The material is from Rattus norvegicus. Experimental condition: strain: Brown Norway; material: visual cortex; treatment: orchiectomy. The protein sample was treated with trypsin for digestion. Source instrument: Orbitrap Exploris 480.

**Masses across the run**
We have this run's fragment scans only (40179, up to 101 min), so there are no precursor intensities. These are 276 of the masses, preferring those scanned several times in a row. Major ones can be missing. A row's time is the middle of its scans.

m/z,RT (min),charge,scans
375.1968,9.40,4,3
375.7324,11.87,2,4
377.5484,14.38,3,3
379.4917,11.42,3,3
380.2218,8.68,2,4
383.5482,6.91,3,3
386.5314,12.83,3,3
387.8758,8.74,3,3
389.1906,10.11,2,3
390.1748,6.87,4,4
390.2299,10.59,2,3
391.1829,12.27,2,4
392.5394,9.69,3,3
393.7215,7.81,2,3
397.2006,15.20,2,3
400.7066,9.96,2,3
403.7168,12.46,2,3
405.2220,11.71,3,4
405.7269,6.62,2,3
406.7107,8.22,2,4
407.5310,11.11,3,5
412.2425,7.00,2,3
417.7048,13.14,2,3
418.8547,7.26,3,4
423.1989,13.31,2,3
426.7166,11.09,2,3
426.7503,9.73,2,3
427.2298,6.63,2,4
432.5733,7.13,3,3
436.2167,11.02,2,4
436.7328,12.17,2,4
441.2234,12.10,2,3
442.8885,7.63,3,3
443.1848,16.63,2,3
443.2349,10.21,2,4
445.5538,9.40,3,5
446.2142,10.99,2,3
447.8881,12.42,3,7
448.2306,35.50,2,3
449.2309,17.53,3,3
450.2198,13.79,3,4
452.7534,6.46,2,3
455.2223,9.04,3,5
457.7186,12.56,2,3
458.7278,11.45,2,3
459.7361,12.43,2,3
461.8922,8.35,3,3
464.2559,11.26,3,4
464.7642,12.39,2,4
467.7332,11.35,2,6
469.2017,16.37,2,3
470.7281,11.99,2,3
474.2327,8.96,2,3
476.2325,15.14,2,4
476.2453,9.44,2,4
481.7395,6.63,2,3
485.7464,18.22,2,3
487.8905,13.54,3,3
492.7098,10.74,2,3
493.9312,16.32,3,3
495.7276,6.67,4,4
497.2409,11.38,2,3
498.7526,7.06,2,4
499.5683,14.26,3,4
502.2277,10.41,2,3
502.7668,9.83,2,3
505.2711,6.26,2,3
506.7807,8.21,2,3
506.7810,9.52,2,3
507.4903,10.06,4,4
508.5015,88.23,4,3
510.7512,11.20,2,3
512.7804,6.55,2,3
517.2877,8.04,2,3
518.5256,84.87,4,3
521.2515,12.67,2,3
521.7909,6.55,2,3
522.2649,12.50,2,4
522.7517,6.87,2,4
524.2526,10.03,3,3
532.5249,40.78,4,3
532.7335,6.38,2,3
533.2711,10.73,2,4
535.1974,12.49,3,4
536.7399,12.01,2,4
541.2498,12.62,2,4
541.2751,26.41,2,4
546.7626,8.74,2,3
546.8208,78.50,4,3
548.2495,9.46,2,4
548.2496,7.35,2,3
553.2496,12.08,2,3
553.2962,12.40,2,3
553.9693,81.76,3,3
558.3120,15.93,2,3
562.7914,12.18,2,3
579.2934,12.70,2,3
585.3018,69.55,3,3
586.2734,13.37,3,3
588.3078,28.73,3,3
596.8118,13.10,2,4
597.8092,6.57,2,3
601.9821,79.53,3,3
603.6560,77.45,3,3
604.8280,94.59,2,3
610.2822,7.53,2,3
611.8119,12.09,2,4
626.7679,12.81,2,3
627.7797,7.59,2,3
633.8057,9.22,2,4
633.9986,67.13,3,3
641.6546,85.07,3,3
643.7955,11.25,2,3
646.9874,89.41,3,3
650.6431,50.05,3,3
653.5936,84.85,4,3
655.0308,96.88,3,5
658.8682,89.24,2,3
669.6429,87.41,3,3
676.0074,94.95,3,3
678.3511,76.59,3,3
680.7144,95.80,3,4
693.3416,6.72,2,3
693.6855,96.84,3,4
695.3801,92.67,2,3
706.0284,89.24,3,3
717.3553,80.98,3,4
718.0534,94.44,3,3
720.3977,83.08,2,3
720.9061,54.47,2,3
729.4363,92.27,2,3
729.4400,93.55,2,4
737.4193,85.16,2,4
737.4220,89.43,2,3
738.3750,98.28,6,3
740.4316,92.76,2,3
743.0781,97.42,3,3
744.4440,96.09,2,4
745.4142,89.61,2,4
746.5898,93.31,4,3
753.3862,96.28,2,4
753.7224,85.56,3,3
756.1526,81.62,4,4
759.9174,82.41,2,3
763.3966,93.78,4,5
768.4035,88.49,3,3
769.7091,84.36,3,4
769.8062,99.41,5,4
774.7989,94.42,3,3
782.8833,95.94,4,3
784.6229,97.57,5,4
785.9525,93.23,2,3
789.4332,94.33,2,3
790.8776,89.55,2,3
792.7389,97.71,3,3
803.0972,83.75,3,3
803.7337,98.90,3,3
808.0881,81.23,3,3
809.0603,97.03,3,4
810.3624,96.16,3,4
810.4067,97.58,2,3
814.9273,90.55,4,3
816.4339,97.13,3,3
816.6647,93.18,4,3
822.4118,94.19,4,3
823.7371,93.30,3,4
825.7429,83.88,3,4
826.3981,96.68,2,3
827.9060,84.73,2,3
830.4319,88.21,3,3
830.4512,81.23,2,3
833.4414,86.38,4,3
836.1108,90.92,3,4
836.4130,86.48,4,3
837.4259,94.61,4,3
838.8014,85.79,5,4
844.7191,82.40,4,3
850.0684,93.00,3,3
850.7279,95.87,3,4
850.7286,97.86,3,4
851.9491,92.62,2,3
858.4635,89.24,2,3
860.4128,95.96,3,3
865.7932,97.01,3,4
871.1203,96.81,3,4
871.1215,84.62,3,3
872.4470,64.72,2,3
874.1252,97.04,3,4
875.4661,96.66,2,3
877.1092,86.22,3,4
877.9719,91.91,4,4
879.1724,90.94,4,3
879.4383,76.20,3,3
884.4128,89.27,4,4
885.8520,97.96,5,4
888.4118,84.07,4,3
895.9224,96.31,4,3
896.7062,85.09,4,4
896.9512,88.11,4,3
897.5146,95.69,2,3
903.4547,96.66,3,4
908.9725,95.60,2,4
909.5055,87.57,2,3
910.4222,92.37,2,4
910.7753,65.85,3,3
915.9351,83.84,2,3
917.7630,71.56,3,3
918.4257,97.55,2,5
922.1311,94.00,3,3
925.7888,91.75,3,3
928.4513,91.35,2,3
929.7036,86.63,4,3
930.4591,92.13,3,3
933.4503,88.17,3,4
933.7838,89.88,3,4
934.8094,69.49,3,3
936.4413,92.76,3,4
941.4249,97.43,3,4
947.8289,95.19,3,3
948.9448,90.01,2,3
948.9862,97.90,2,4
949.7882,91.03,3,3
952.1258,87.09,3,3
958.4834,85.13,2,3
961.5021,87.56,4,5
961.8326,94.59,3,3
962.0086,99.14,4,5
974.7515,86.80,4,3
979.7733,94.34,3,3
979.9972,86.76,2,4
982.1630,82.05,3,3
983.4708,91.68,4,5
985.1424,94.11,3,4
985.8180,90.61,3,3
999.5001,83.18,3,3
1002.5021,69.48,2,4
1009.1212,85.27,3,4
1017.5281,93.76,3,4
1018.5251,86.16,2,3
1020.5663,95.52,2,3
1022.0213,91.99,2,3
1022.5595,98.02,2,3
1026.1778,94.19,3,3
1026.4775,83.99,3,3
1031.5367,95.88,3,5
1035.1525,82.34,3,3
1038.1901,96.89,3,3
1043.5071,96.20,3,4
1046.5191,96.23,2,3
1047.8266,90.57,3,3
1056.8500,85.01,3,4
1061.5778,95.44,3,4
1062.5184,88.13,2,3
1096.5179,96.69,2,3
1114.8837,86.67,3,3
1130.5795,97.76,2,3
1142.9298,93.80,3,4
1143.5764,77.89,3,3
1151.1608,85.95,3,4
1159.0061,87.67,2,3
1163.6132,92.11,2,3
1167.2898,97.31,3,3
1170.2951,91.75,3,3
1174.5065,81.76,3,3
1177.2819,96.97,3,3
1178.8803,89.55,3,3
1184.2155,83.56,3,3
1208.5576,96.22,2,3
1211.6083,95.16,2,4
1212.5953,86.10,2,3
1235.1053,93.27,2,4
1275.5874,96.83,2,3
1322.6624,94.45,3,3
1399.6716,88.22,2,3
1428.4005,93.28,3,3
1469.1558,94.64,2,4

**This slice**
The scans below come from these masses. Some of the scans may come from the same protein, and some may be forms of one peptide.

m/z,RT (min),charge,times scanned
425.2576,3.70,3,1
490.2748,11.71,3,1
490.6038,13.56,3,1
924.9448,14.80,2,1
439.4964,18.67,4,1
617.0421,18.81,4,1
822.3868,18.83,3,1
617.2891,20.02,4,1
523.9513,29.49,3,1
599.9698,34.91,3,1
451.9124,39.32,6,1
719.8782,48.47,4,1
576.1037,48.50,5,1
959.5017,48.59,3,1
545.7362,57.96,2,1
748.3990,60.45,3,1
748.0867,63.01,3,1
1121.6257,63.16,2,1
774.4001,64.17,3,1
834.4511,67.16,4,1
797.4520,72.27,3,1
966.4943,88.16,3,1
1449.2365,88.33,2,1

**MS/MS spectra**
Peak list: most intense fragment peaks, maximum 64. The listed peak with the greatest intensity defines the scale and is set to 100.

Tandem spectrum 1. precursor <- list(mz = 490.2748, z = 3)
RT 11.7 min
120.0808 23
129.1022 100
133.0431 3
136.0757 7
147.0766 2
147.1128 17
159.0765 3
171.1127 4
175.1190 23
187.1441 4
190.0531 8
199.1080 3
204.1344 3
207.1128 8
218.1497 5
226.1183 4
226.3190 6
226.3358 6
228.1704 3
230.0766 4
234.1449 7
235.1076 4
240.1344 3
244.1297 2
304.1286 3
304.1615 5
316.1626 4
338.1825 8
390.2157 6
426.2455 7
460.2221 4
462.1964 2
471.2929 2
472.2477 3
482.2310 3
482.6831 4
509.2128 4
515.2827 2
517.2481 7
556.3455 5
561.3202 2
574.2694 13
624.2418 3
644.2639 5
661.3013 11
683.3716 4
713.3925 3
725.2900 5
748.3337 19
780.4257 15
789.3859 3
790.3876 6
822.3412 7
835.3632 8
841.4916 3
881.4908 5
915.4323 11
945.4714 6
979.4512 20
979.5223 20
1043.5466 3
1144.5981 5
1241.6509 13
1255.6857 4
Identified fragments: {"y1": 147.1128, "y2": 218.1497, "y5": 471.2929, "y7": 713.3925, "y8": 841.4916, "y10": 1043.5466, "y11": 1144.5981, "y12": 1241.6509, "b2": 228.1704, "y1-H2O": 129.1022}
Matches:
1) VKPTSDKNQGPVAK, 90%

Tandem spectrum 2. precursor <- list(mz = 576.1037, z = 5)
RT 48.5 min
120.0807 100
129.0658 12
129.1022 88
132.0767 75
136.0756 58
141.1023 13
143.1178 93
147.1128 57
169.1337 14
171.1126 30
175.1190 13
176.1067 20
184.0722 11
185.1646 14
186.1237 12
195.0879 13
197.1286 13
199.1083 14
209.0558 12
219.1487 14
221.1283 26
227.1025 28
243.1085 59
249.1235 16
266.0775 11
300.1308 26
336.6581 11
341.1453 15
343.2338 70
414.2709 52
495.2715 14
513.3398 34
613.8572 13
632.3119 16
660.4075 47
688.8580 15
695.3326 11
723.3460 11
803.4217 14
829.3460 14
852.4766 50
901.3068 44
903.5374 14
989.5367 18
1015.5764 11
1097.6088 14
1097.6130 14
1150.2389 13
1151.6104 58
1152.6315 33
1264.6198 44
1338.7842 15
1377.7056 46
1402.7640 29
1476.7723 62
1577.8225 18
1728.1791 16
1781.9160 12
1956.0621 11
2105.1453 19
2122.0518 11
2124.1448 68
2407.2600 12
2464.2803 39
Identified fragments: {"y1": 147.1128, "y3": 343.2338, "y4": 414.2709, "y5": 513.3398, "y6": 660.4075, "y9": 903.5374, "y11": 1097.6088, "y13": 1338.7842, "y19": 1956.0621, "y21": 2124.1448, "y24": 2407.2600, "y25": 2464.2803, "b2": 243.1085, "b3": 300.1308, "y1-H2O": 129.1022, "internal-GGPE": 341.1453, "Imm-F": 120.0807}
Matches:
1) NQGLGGPEPAKDTGTDLKGHGSVFVAPVK, 99%
Probably mixed in: VQGHDYEAGGSVIHPLNLHMK [z=4] - b7 829.3460, y7 852.4766, y8 989.5367, y13 1402.7640

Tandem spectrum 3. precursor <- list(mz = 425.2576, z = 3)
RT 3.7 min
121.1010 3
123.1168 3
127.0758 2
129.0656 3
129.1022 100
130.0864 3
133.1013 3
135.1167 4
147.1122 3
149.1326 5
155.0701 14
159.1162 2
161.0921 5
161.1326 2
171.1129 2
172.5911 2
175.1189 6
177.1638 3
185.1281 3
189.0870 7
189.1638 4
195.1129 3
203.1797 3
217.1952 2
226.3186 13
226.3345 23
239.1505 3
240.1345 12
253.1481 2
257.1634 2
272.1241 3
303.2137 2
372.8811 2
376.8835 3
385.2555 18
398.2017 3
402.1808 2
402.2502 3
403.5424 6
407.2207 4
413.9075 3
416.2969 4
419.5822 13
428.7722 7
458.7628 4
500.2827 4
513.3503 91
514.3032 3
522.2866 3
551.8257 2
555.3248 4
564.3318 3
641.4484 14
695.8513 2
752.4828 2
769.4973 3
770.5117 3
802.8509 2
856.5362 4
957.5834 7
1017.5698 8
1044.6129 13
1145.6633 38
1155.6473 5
Identified fragments: {"y1": 147.1122, "y2": 303.2137, "y3": 416.2969, "y4": 513.3503, "y5": 641.4484, "y6": 769.4973, "y6^2": 385.2555, "y7": 856.5362, "y7^2": 428.7722, "y8": 957.5834, "y9": 1044.6129, "y10": 1145.6633, "b10^2": 564.3318, "y1-H2O": 129.1022, "y1-NH3": 130.0864, "y6-NH3": 752.4828, "y9-NH3^2": 514.3032, "b10-H2O^2": 555.3248, "precursor-NH3^3": 419.5822, "internal-TS-CO": 161.0921, "internal-TS": 189.0870}
Matches:
1) KTSTSQKPLRK, 99%

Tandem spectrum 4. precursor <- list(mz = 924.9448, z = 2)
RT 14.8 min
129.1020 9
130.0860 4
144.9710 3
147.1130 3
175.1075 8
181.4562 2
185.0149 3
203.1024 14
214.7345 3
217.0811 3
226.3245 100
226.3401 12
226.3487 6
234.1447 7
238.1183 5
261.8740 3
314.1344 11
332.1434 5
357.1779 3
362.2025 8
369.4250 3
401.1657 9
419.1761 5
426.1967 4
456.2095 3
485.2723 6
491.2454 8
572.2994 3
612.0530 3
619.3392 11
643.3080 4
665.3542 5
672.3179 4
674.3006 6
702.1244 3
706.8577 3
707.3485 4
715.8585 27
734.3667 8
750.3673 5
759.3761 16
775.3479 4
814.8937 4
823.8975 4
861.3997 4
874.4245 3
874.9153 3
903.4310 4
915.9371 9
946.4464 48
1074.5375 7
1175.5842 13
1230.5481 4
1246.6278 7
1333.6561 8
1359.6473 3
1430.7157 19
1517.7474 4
Identified fragments: {"y1": 147.1130, "y2": 234.1447, "y3": 362.2025, "y4": 491.2454, "y5": 619.3392, "y6": 734.3667, "y8": 946.4464, "y9": 1074.5375, "y10": 1175.5842, "y11": 1246.6278, "y12": 1333.6561, "y13": 1430.7157, "y13^2": 715.8585, "y14": 1517.7474, "y14^2": 759.3761, "y15^2": 823.8975, "y16^2": 874.4245, "b2": 203.1024, "b3": 332.1434, "b4": 419.1761, "b7": 674.3006, "b8": 775.3479, "b9": 903.4310, "b12": 1230.5481, "y1-H2O": 129.1020, "y1-NH3": 130.0860, "y13-H2O^2": 706.8577, "y13-NH3^2": 707.3485, "y14-H2O^2": 750.3673, "y15-H2O^2": 814.8937, "b3-H2O": 314.1344, "b4-H2O": 401.1657, "a2": 175.1075, "precursor-H2O^2": 915.9371, "internal-ES": 217.0811, "internal-PSAT": 357.1779, "internal-KPDD": 456.2095, "internal-PSATK": 485.2723}
Matches:
1) TTESPSATKPDDKEQSK, 99%

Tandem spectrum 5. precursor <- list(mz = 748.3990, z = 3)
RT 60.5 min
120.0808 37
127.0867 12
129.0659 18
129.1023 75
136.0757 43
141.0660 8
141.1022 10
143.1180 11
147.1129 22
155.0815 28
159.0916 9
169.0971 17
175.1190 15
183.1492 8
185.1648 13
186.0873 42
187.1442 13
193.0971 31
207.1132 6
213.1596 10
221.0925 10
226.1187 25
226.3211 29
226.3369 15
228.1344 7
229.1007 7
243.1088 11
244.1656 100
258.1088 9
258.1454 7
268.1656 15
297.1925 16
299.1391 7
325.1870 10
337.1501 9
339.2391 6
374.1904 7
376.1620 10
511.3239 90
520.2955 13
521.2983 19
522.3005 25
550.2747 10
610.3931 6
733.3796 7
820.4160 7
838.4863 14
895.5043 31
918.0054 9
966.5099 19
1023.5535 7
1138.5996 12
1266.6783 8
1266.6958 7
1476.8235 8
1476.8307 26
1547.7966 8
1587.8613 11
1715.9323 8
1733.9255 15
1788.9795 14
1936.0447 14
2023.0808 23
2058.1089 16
Identified fragments: {"y1": 147.1129, "y2": 244.1656, "y5": 511.3239, "y6": 610.3931, "y8": 838.4863, "y9": 895.5043, "y11": 1138.5996, "y12": 1266.6958, "y14": 1476.8235, "y16": 1733.9255, "y20": 2058.1089, "b2": 186.0873, "b3": 243.1088, "y1-H2O": 129.1023, "y3-H2O": 339.2391, "y15-H2O": 1587.8613, "internal-GPA": 226.1187, "internal-PAV": 268.1656, "internal-GPAV": 325.1870}
Matches:
1) GQGPAVQEPLKDQGPMVPGLPK, 99%

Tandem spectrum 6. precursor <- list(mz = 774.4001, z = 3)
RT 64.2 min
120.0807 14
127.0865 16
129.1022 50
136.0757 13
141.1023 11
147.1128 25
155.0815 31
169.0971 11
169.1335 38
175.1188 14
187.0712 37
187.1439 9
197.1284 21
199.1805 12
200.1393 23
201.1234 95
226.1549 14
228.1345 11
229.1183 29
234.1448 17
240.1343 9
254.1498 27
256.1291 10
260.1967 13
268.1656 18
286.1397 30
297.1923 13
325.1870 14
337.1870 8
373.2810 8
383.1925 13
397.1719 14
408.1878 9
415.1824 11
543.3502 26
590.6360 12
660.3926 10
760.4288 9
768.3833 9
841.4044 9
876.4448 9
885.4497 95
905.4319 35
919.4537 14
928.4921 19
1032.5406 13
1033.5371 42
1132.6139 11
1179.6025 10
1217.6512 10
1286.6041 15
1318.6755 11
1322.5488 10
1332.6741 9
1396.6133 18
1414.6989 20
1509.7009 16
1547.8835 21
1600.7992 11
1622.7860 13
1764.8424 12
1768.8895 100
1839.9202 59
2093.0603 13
Identified fragments: {"y1": 147.1128, "y2": 260.1967, "y3": 373.2810, "y3^2": 187.1439, "y6": 660.3926, "y8": 928.4921, "y11": 1286.6041, "y12": 1414.6989, "y14": 1600.7992, "y16": 1768.8895, "y17": 1839.9202, "y20": 2093.0603, "b2": 229.1183, "b3": 286.1397, "b4": 383.1925, "y1-H2O": 129.1022, "a2": 201.1234, "internal-APA": 240.1343, "internal-GPV": 254.1498, "internal-PAS": 256.1291, "internal-LGP": 268.1656, "internal-GPVA": 325.1870}
Matches:
1) DLGPVAPASVKDQDHMASELLK, 99%
Probably mixed in: EVGEVLC(+57.02)TDPLVSK [z=2] - y2 234.1448, b4 415.1824, y5 543.3502, y8 919.4537, y9 1032.5406

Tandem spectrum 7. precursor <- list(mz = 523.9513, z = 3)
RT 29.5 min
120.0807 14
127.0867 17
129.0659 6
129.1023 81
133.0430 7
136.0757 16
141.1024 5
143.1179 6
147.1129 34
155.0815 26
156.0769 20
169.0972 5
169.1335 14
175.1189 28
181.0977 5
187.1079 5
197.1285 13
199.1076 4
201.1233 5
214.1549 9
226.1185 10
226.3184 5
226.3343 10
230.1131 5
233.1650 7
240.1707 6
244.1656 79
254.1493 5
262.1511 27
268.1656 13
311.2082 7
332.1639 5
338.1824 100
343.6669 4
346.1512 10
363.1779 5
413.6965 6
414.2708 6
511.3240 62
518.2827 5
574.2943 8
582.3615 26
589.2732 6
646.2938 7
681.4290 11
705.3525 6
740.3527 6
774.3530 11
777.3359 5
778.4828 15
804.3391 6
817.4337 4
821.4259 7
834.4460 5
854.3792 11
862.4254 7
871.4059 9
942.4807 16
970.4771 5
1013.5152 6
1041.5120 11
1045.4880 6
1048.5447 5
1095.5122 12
Identified fragments: {"y1": 147.1129, "y2": 244.1656, "y4": 414.2708, "y5": 511.3240, "y6": 582.3615, "y7": 681.4290, "y8": 778.4828, "y1-H2O": 129.1023, "b3-H2O": 346.1512, "b5-H2O": 589.2732, "b7-H2O": 774.3530, "b8-H2O": 871.4059, "b9-H2O": 970.4771, "b10-H2O": 1041.5120, "a2": 199.1076, "internal-APG": 226.1185, "internal-GPV": 254.1493, "internal-PVA": 268.1656}
Matches:
1) EPHKDQGPVAPGLPK, 99%

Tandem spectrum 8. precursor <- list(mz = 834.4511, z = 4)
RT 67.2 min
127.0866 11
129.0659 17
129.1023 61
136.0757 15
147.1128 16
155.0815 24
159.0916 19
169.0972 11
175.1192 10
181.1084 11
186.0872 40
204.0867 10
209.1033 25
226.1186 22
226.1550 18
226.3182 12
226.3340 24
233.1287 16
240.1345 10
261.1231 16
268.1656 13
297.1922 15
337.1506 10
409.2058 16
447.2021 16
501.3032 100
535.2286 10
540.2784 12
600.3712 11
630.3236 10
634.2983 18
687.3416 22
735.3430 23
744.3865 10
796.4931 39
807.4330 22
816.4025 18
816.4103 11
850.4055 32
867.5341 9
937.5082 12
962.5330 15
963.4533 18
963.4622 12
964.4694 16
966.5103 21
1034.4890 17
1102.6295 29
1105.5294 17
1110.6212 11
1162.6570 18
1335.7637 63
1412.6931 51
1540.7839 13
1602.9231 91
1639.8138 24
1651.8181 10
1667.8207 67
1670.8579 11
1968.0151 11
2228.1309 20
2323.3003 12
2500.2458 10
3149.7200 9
Compared with scan 5, the neutral mass is about 1091.60 Da heavier. Shared peaks include scan 5's b2 and y1. Shifted by that mass: that scan's y2 to 1335.7637 (y13 here), y5 to 1602.9231 (y16 here), y20 to 3149.7200 (y31 here).
Identified fragments: {"y1": 147.1128, "y5": 501.3032, "y6": 600.3712, "y8": 796.4931, "y9": 867.5341, "y11": 1110.6212, "y13": 1335.7637, "y16": 1602.9231, "y31": 3149.7200, "b2": 186.0872, "y1-H2O": 129.1023, "internal-GPA": 226.1186, "internal-PAV": 268.1656, "internal-PKDQA": 540.2784}
Matches:
1) GQGPAVQEPLKDQGPMVPGLPKDQAPVVPGSLK, 90%
Probably mixed in: HAYYVTVEAAPYWLQKPQSHLYGPGETAR [z=4] - y1 175.1192, b2 209.1033, b4 535.2286, y6 630.3236, b5 634.2983, y7 687.3416, b6 735.3430, y8 850.4055, b8 963.4533, b9 1034.4890, b10 1105.5294, y13 1412.6931, y14 1540.7839, y17 1968.0151, y19 2228.1309

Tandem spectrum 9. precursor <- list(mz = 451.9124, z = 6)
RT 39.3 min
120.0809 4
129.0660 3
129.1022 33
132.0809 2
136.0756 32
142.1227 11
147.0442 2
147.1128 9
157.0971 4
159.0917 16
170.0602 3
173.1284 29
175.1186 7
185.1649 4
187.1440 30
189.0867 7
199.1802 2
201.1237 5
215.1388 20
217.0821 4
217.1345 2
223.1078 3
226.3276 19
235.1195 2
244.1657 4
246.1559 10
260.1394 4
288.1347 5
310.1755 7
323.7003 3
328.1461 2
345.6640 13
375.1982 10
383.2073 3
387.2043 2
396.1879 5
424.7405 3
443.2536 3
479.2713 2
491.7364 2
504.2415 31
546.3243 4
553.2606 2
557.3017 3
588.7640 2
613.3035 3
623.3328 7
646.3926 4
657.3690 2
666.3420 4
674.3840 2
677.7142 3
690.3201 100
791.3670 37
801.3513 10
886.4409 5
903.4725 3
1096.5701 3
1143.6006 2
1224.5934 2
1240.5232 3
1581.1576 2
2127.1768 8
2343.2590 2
Identified fragments: {"y1": 147.1128, "y2": 244.1657, "y5": 546.3243, "y6": 674.3840, "y9^2": 479.2713, "y12^2": 657.3690, "y19": 2127.1768, "y21": 2343.2590, "b2": 201.1237, "y1-H2O": 129.1022, "a2": 173.1284, "Imm-F": 120.0809, "Imm-Y": 136.0756}
Matches:
1) SLYSEPFKESPKVEKPSVQSSKPK, 90%
Probably mixed in: LTWEEAR [z=2] - y1 175.1186, b2 215.1388, y2 246.1559, y3 375.1982, y4 504.2415, y5 690.3201, y6 791.3670

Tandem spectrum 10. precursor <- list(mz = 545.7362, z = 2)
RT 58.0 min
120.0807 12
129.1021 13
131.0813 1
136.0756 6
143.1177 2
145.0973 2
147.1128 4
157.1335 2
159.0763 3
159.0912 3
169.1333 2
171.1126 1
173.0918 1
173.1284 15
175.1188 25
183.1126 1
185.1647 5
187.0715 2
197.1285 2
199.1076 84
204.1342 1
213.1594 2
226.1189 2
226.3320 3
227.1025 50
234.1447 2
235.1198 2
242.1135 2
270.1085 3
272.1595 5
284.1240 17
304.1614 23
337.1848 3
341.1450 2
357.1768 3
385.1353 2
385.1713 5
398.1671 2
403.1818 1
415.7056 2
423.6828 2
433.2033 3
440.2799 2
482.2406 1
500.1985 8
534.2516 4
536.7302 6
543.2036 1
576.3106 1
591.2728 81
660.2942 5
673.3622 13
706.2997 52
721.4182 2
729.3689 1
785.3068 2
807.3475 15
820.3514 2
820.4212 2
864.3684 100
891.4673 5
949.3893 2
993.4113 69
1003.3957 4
Identified fragments: {"y1": 175.1188, "y2": 304.1614, "y3": 433.2033, "y5": 591.2728, "y6": 706.2997, "b4": 385.1713, "b5": 500.1985, "a4": 357.1768, "precursor-H2O^2": 536.7302, "internal-PGD": 270.1085, "internal-PGDA": 341.1450}
Matches:
1) ETPGDASEER, 55%
2) EPTGDASEER, 40%
Two adjacent residues could be the other way round.

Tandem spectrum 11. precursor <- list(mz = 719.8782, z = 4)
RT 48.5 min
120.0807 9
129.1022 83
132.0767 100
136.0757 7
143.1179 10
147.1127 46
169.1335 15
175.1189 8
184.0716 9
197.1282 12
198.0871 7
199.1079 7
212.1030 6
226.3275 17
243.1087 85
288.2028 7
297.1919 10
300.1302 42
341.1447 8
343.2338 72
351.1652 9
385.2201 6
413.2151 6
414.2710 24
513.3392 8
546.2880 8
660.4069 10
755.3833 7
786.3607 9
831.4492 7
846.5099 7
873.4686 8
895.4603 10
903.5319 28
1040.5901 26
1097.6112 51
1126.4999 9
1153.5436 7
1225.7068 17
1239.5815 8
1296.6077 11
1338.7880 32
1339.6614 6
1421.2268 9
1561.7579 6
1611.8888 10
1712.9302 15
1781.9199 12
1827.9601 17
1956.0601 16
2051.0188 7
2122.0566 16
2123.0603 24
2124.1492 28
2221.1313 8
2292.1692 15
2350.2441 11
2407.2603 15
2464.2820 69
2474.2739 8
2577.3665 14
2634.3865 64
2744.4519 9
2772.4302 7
The same neutral mass as scan 2, in a different charge state and at about the same time. The peaks in common include that scan's y6, y9, y11, y13, y19, y21, y24 and y25.
Identified fragments: {"y1": 147.1127, "y3": 343.2338, "y4": 414.2710, "y5": 513.3392, "y6": 660.4069, "y8": 846.5099, "y9": 903.5319, "y10": 1040.5901, "y11": 1097.6112, "y12": 1225.7068, "y13": 1338.7880, "y16": 1611.8888, "y17": 1712.9302, "y18": 1827.9601, "y19": 1956.0601, "y21": 2124.1492, "y23": 2350.2441, "y24": 2407.2603, "y25": 2464.2820, "y26": 2577.3665, "y27": 2634.3865, "b2": 243.1087, "b3": 300.1302, "b4": 413.2151, "y1-H2O": 129.1022, "y28-H2O": 2744.4519, "a4": 385.2201, "internal-PV-CO": 169.1335, "internal-PV": 197.1282, "internal-GGP": 212.1030, "internal-PAK": 297.1919, "internal-GGPE": 341.1447, "Imm-F": 120.0807}
Matches:
1) NQGLGGPEPAKDTGTDLKGHGSVFVAPVK, 99%

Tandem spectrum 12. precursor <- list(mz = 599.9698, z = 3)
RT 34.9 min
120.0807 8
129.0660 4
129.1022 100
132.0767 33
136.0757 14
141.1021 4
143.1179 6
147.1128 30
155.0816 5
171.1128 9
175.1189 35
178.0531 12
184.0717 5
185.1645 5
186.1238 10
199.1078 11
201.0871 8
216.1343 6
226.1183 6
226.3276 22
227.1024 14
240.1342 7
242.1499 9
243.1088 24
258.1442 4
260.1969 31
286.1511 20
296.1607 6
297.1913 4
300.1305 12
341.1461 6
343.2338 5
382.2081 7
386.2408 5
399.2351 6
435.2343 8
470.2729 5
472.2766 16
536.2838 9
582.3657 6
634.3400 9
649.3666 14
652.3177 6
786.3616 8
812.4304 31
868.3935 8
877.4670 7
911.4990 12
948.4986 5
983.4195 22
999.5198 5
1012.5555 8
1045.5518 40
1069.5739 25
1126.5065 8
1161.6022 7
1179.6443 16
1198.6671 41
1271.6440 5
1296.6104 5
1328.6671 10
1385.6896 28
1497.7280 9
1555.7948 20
Relative to scan 2, this peptide measures about 1078.59 Da lighter. Shared peaks include that scan's b2, b3 and y1. Shifted by that mass: scan 2's y13 to 260.1969 (y2 here), y19 to 877.4670 (y8 here), y21 to 1045.5518 (y10 here), y24 to 1328.6671 (y13 here), y25 to 1385.6896 (y14 here).
Identified fragments: {"y1": 147.1128, "y2": 260.1969, "y6": 634.3400, "y8": 877.4670, "y9": 948.4986, "y10": 1045.5518, "y12": 1271.6440, "y13": 1328.6671, "y14": 1385.6896, "y16": 1555.7948, "b2": 243.1088, "b3": 300.1305, "y1-H2O": 129.1022, "y5-H2O^2": 258.1442, "internal-PAK": 297.1913, "internal-GGPE": 341.1461}
Matches:
1) NQGLGGPEPAKDTGTDLK, 99%
Probably mixed in: KGTVYLTPYR [z=2] - y1 175.1189, b2 186.1238, b4 386.2408, y3 435.2343, y4 536.2838, y5 649.3666, y6 812.4304, y7 911.4990, y9 1069.5739

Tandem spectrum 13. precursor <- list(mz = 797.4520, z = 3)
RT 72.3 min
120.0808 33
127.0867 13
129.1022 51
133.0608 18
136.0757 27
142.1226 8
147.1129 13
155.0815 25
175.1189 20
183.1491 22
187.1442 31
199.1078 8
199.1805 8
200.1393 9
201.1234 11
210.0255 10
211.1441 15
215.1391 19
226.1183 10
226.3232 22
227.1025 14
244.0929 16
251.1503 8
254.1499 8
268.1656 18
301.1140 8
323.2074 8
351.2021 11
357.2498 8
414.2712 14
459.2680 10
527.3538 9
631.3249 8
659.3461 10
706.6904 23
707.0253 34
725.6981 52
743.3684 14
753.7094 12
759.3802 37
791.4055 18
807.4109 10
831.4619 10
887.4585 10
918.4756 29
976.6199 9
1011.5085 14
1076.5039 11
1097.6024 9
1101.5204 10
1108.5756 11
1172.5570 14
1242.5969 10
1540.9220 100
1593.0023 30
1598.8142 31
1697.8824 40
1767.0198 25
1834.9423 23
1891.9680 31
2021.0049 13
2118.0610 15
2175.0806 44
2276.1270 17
Identified fragments: {"y1": 147.1129, "y3": 357.2498, "y4": 414.2712, "y5": 527.3538, "y10": 976.6199, "y15": 1540.9220, "y17": 1767.0198, "b2": 244.0929, "b3": 301.1140, "y1-H2O": 129.1022}
Matches:
1) DQGPILPEPPKNQGPPVVLGPIK, 90%

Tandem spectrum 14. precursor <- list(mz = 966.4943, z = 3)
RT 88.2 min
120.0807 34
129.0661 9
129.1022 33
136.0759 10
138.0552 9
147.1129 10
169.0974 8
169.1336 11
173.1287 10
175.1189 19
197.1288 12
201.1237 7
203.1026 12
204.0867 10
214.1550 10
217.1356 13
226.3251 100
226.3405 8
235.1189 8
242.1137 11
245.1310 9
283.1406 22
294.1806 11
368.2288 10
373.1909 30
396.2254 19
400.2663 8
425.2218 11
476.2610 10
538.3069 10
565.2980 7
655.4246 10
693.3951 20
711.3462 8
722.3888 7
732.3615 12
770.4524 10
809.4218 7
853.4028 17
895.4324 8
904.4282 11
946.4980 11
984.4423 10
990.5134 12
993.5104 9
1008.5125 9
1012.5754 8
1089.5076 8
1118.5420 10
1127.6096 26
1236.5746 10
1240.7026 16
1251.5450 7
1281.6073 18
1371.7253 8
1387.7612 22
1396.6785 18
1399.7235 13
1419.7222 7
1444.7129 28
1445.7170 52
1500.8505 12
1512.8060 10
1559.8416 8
Identified fragments: {"y2": 203.1026, "y13": 1396.6785, "b3": 283.1406, "b4": 396.2254, "b7": 693.3951, "y3-H2O": 242.1137, "y9-H2O": 984.4423, "y12-H2O": 1281.6073, "b10-H2O": 946.4980, "a4": 368.2288, "Imm-Y": 136.0759}
Matches:
1) GPQLPTVSPSPPVMIPTVPHAEYIEGSP, 60%

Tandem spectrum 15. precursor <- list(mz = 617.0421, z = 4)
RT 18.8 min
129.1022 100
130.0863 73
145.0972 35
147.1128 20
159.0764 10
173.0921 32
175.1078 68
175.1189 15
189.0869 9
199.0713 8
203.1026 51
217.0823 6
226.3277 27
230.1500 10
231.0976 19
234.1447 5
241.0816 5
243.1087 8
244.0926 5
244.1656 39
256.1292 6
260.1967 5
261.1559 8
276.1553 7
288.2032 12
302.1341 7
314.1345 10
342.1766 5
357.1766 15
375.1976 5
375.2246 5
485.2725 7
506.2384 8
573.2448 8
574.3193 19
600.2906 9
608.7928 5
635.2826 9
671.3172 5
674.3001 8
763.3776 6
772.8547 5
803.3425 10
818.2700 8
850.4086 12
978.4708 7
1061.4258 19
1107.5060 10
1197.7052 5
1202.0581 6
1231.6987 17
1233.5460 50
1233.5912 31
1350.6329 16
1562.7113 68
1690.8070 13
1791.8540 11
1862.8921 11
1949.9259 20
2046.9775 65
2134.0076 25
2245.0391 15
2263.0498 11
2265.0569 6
Against scan 4, the neutral mass is about 616.26 Da heavier. Recurring here: that scan's b2, b7 and y1. Moved by the same mass: that scan's y2 to 850.4086 (y7 here), y3 to 978.4708 (y8 here), y4 to 1107.5060 (y9 here), y6 to 1350.6329 (y11 here), y8 to 1562.7113 (y13 here).
Identified fragments: {"y1": 147.1128, "y2": 261.1559, "y3": 375.1976, "y4": 506.2384, "y5": 635.2826, "y6": 763.3776, "y7": 850.4086, "y8": 978.4708, "y9": 1107.5060, "y11": 1350.6329, "y13": 1562.7113, "y14": 1690.8070, "y15": 1791.8540, "y16": 1862.8921, "y17": 1949.9259, "y18": 2046.9775, "y19": 2134.0076, "y20": 2263.0498, "b2": 203.1026, "b7": 674.3001, "y1-H2O": 129.1022, "y1-NH3": 130.0863, "y13-H2O^2": 772.8547, "y20-H2O": 2245.0391, "b3-H2O": 314.1345, "b13-NH3^2": 671.3172, "a2": 175.1078, "internal-AT-CO": 145.0972, "internal-SA": 159.0764, "internal-AT": 173.0921, "internal-ES-CO": 189.0869, "internal-ES-H2O": 199.0713, "internal-ES": 217.0823, "internal-TK": 230.1500, "internal-TE": 231.0976, "internal-PSA": 256.1292, "internal-PSAT": 357.1766, "internal-PSATK": 485.2725}
Matches:
1) TTESPSATKPDDKEQSKEMNNK, 99%

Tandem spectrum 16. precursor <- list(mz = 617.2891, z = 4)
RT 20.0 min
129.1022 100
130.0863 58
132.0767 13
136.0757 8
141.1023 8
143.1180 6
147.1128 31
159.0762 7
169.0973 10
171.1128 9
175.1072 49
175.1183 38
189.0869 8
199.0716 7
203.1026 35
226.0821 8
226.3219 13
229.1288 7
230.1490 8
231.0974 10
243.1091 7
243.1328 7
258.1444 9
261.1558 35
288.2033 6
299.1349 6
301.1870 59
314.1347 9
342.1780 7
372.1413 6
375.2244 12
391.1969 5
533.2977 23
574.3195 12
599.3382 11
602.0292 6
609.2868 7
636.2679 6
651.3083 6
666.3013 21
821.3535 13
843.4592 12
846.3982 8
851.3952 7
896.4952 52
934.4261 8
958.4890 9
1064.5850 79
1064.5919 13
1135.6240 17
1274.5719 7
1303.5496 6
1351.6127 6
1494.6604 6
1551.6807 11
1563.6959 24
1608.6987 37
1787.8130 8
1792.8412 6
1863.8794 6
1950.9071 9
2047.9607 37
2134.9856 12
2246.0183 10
Compared with scan 15, the neutral mass is about 0.99 Da heavier. Recurring here: scan 15's b2, y1 and y2. Shifted by that mass: that scan's y5 to 636.2679, y7 to 851.3952, y11 to 1351.6127, y13 to 1563.6959, y15 to 1792.8412.
Identified fragments: {"y1": 147.1128, "y2": 261.1558, "y5": 636.2679, "y7": 851.3952, "y11": 1351.6127, "y13": 1563.6959, "y14^2": 846.3982, "y15": 1792.8412, "y16": 1863.8794, "y17": 1950.9071, "y18": 2047.9607, "y19": 2134.9856, "b2": 203.1026, "y1-H2O": 129.1022, "y1-NH3": 130.0863, "y20-H2O": 2246.0183, "b3-H2O": 314.1347, "a2": 175.1072, "internal-ATK": 301.1870}
Matches:
1) TTESPSATKPDDKEQSKEMN(+0.98)NK, 90%

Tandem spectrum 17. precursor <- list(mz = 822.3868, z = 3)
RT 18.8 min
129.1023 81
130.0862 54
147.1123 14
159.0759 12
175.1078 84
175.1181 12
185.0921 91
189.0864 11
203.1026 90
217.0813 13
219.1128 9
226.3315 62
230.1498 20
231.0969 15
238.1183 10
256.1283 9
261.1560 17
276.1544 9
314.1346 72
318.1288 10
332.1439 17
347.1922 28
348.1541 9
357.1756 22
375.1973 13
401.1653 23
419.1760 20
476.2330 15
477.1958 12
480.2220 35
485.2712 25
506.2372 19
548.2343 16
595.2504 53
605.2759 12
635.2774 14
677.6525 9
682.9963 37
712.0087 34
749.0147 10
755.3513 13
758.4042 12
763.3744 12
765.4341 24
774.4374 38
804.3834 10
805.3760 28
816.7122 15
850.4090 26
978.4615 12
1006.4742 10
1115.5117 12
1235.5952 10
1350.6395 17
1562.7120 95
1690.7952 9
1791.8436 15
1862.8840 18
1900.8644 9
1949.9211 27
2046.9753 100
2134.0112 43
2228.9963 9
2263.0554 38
Same neutral mass as scan 15, at another charge and at about the same time. Shared peaks include that scan's y13, y14, y15, y16, y17, y18, y19 and y20.
Identified fragments: {"y1": 147.1123, "y2": 261.1560, "y3": 375.1973, "y4": 506.2372, "y5": 635.2774, "y6": 763.3744, "y7": 850.4090, "y8": 978.4615, "y10": 1235.5952, "y11": 1350.6395, "y13": 1562.7120, "y14": 1690.7952, "y15": 1791.8436, "y16": 1862.8840, "y17": 1949.9211, "y18": 2046.9753, "y19": 2134.0112, "y19^3": 712.0087, "y20": 2263.0554, "b2": 203.1026, "b3": 332.1439, "b4": 419.1760, "b11": 1115.5117, "y1-H2O": 129.1023, "y1-NH3": 130.0862, "b2-H2O": 185.0921, "b3-H2O": 314.1346, "b4-H2O": 401.1653, "a2": 175.1078, "precursor-NH3^3": 816.7122, "internal-SA": 159.0759, "internal-ES-CO": 189.0864, "internal-ES": 217.0813, "internal-TK": 230.1498, "internal-TE": 231.0969, "internal-PSA-H2O": 238.1183, "internal-PSA": 256.1283, "internal-TES": 318.1288, "internal-PSAT": 357.1756, "internal-PSATK": 485.2712}
Matches:
1) TTESPSATKPDDKEQSKEMNNK, 99%

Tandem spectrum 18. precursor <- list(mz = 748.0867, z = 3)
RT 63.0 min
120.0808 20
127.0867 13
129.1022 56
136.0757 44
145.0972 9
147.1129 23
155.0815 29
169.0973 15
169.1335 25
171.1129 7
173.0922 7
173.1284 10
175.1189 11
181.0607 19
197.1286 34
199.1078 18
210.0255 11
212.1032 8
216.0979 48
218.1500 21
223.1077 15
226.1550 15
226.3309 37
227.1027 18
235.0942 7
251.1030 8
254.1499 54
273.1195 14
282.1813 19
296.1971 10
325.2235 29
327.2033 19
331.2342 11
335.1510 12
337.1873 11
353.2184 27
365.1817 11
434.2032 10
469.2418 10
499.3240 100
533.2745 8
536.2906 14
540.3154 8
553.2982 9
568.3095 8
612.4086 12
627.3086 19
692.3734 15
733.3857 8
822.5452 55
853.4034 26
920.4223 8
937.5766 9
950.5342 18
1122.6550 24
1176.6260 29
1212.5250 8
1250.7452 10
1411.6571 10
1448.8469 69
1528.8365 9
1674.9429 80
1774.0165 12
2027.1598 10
Identified fragments: {"y1": 147.1129, "y2": 218.1500, "y3": 331.2342, "y5": 499.3240, "y6": 612.4086, "y8": 822.5452, "y9": 937.5766, "y11": 1122.6550, "y12": 1250.7452, "y14": 1448.8469, "y16": 1674.9429, "y17": 1774.0165, "y20": 2027.1598, "b2": 216.0979, "b3": 273.1195, "b5": 469.2418, "b6": 568.3095, "y1-H2O": 129.1022, "a6": 540.3154, "internal-GPV": 254.1499, "internal-IPA": 282.1813, "internal-PVV": 296.1971, "internal-PTK": 327.2033, "internal-GPVV": 353.2184, "internal-PEPTK": 553.2982, "internal-PTKGQD": 627.3086}
Matches:
1) SQGPVVPEPTKGQDPIIPALAK, 99%

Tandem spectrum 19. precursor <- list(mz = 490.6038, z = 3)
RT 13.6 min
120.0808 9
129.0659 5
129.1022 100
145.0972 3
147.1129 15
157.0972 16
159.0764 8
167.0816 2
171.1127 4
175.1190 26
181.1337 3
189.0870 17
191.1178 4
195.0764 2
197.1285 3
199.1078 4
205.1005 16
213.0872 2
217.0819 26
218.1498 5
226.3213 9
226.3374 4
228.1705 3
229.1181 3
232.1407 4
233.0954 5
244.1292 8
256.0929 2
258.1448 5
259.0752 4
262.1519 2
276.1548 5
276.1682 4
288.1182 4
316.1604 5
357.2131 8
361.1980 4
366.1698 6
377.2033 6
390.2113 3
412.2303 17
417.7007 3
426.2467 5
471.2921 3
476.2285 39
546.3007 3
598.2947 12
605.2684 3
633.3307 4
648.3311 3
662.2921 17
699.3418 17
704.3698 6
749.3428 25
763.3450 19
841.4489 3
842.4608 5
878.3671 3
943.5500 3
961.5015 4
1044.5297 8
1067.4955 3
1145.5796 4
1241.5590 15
Relative to scan 1, the neutral mass is about 0.99 Da heavier. Recurring here: that scan's b2, y1, y2 and y5. Moved by the same mass: that scan's y10 to 1044.5297, y11 to 1145.5796.
Identified fragments: {"y1": 147.1129, "y2": 218.1498, "y5": 471.2921, "y10": 1044.5297, "y11": 1145.5796, "b2": 228.1705, "y1-H2O": 129.1022}
Matches:
1) VKPTSDKN(+0.98)QGPVAK, 60%
2) VKPTSDKNQ(+0.98)GPVAK, 20%
Positional isomers that this scan does not fully resolve.

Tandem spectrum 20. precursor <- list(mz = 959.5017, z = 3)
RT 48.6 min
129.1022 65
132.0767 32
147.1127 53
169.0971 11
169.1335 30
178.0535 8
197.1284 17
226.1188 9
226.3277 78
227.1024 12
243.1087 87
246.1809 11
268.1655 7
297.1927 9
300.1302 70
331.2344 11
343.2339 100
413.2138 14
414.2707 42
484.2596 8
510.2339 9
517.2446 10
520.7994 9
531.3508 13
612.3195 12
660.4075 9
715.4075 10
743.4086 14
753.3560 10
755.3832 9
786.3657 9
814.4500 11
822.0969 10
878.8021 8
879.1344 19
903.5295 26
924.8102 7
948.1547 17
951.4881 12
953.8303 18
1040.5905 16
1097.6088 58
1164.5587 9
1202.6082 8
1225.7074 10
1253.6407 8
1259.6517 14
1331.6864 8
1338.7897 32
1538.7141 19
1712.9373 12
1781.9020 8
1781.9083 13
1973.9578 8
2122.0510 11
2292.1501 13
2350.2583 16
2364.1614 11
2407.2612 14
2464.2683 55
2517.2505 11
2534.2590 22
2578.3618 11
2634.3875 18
Same neutral mass as scan 11, at another charge and at about the same time. Shared peaks include scan 11's y11, y12, y13, y17, y23, y24, y25 and y27.
Identified fragments: {"y1": 147.1127, "y2": 246.1809, "y3": 343.2339, "y4": 414.2707, "y6": 660.4075, "y9": 903.5295, "y10": 1040.5905, "y10^2": 520.7994, "y11": 1097.6088, "y12": 1225.7074, "y13": 1338.7897, "y17": 1712.9373, "y23": 2350.2583, "y24": 2407.2612, "y25": 2464.2683, "y27": 2634.3875, "y27^3": 878.8021, "b2": 243.1087, "b3": 300.1302, "b4": 413.2138, "b8": 753.3560, "b12": 1164.5587, "b16": 1538.7141, "b20": 1973.9578, "b24": 2364.1614, "b26": 2534.2590, "y1-H2O": 129.1022, "b6-NH3": 510.2339, "b26-NH3": 2517.2505, "precursor-NH3^3": 953.8303, "internal-PA": 169.0971, "internal-PV-CO": 169.1335, "internal-PV": 197.1284, "internal-PE": 227.1024, "internal-VAP": 268.1655, "internal-PAK": 297.1927, "y27^3 13C": 879.1344}
Matches:
1) NQGLGGPEPAKDTGTDLKGHGSVFVAPVK, 99%

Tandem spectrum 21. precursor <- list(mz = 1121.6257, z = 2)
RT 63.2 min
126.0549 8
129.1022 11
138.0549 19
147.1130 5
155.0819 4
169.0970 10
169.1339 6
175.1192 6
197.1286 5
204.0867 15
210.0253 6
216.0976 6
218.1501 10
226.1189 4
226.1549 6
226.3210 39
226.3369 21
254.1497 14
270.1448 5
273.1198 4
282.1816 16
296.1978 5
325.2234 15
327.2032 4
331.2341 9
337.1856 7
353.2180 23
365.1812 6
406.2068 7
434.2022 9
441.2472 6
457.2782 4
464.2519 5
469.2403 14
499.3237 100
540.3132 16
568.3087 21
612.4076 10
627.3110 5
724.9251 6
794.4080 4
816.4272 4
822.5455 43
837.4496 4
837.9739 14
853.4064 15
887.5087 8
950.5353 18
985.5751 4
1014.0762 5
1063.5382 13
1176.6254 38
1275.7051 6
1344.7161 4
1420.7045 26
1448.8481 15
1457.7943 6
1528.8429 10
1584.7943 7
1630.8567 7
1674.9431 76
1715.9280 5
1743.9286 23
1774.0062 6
The same neutral mass as scan 18, at another charge and at about the same time. Recurring here: scan 18's y2, y3, y5, y6, y8, y14, y16 and y17.
Identified fragments: {"y1": 147.1130, "y2": 218.1501, "y3": 331.2341, "y5": 499.3237, "y6": 612.4076, "y8": 822.5455, "y14": 1448.8481, "y14^2": 724.9251, "y16": 1674.9431, "y16^2": 837.9739, "y17": 1774.0062, "y17^2": 887.5087, "y19^2": 985.5751, "y20^2": 1014.0762, "b2": 216.0976, "b3": 273.1198, "b5": 469.2403, "b6": 568.3087, "b8": 794.4080, "b14": 1420.7045, "b16": 1630.8567, "b17": 1743.9286, "y1-H2O": 129.1022, "a5": 441.2472, "a6": 540.3132, "a17": 1715.9280, "internal-GP": 155.0819, "internal-PA": 169.0970, "internal-PV-CO": 169.1339, "internal-PV": 197.1286, "internal-GPV": 254.1497, "internal-IPA": 282.1816, "internal-PVV": 296.1978, "internal-PTK": 327.2032, "internal-GPVV": 353.2180, "internal-PTKGQD": 627.3110}
Matches:
1) SQGPVVPEPTKGQDPIIPALAK, 99%

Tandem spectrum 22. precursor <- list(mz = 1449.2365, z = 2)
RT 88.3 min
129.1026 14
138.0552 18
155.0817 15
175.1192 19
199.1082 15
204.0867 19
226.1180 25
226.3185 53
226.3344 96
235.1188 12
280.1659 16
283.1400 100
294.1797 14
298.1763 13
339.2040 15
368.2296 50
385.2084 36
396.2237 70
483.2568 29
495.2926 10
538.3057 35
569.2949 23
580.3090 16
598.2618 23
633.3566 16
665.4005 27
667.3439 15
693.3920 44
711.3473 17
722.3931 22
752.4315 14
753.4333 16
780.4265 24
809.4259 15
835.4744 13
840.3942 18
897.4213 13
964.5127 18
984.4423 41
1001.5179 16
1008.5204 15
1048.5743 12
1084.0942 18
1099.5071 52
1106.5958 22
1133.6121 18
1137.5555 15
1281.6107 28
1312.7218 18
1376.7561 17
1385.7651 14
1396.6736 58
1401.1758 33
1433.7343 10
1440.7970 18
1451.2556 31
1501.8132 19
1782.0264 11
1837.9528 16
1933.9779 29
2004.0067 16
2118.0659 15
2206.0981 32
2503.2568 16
Identified fragments: {"y10": 1099.5071, "y13": 1396.6736, "y18": 1933.9779, "y20": 2118.0659, "b2": 155.0817, "b3": 283.1400, "b4": 396.2237, "b7": 693.3920, "b8": 780.4265, "b10": 964.5127, "b15": 1501.8132, "y9-H2O": 984.4423, "y12-H2O": 1281.6107, "a4": 368.2296, "a7": 665.4005, "a8": 752.4315, "internal-PTV-H2O": 280.1659, "internal-PPV": 294.1797, "internal-PTV": 298.1763, "internal-PQL": 339.2040, "internal-PTVS": 385.2084, "internal-PPVMI": 538.3057, "internal-PTVSPS": 569.2949, "internal-PHAEY": 598.2618, "internal-PHAEYI": 711.3473}
Matches:
1) GPQLPTVSPSPPVMIPTVPHAEYIEGSP, 90%

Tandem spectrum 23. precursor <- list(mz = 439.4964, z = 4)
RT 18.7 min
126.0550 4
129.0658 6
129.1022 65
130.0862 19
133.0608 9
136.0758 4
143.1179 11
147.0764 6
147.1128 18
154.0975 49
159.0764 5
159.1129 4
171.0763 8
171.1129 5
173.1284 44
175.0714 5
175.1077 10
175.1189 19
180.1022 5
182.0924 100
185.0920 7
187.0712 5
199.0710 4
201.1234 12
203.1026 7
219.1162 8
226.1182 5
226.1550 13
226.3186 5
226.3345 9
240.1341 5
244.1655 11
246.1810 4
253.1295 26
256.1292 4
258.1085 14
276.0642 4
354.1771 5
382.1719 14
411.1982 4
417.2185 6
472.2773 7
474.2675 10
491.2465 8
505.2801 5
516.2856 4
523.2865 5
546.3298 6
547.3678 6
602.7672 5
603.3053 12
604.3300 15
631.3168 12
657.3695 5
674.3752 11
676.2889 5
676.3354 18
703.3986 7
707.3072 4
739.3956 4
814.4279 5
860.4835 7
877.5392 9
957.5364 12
Relative to scan 9, the neutral mass is about 951.47 Da lighter. Recurring here: that scan's y1, y2, y5 and y12^2.
Identified fragments: {"y1": 147.1128, "y2": 244.1655, "y5": 546.3298, "y8": 860.4835, "y9": 957.5364, "y12^2": 657.3695, "y1-H2O": 129.1022, "y1-NH3": 130.0862, "y2-H2O": 226.1550, "b2-H2O": 199.0710, "b5-H2O": 523.2865}
Matches:
1) ESPKVEKPSVQSSKPK, 90%

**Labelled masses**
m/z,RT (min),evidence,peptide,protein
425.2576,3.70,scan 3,KTSTSQKPLRK,Map6
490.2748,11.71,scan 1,VKPTSDKNQGPVAK,Map6
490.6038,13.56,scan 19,VKPTSDKN(+0.98)QGPVAK (site uncertain),Map6
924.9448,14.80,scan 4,TTESPSATKPDDKEQSK,Map6
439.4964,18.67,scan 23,ESPKVEKPSVQSSKPK,Map6
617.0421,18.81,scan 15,TTESPSATKPDDKEQSKEMNNK,Map6
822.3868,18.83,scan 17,TTESPSATKPDDKEQSKEMNNK,Map6
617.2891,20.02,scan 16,TTESPSATKPDDKEQSKEMN(+0.98)NK,Map6
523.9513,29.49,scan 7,EPHKDQGPVAPGLPK,Map6
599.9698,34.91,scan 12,NQGLGGPEPAKDTGTDLK,Map6
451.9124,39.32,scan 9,SLYSEPFKESPKVEKPSVQSSKPK,Map6
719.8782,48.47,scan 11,NQGLGGPEPAKDTGTDLKGHGSVFVAPVK,Map6
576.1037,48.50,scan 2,NQGLGGPEPAKDTGTDLKGHGSVFVAPVK,Map6
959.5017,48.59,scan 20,NQGLGGPEPAKDTGTDLKGHGSVFVAPVK,Map6
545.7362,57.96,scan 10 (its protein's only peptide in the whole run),ETPGDASEER (uncertain),"Pop1, if the peptide is right (rests on one peptide)"
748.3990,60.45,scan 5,GQGPAVQEPLKDQGPMVPGLPK,Map6
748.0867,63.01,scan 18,SQGPVVPEPTKGQDPIIPALAK,Map6
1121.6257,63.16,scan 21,SQGPVVPEPTKGQDPIIPALAK,Map6
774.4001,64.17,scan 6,DLGPVAPASVKDQDHMASELLK,Map6
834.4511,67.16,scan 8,GQGPAVQEPLKDQGPMVPGLPKDQAPVVPGSLK,Map6
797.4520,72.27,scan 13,DQGPILPEPPKNQGPPVVLGPIK,Map6
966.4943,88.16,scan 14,GPQLPTVSPSPPVMIPTVPHAEYIEGSP (uncertain),"Map6, if the peptide is right"
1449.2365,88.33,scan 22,GPQLPTVSPSPPVMIPTVPHAEYIEGSP,Map6

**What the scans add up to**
- Scans 1, 2, 3, 4, 5, 6, 7, 8, 9, 11, 12, 13, 15, 16, 17, 18, 19, 20, 21, 22 and 23: 15 peptides of Microtubule-associated protein 6 (Map6, Q63560). These scans cover residues 537-571, 587-608, 617-678, 701-722, 813-886 and 925-952 of its 952 residues. Scan 14 may belong here too.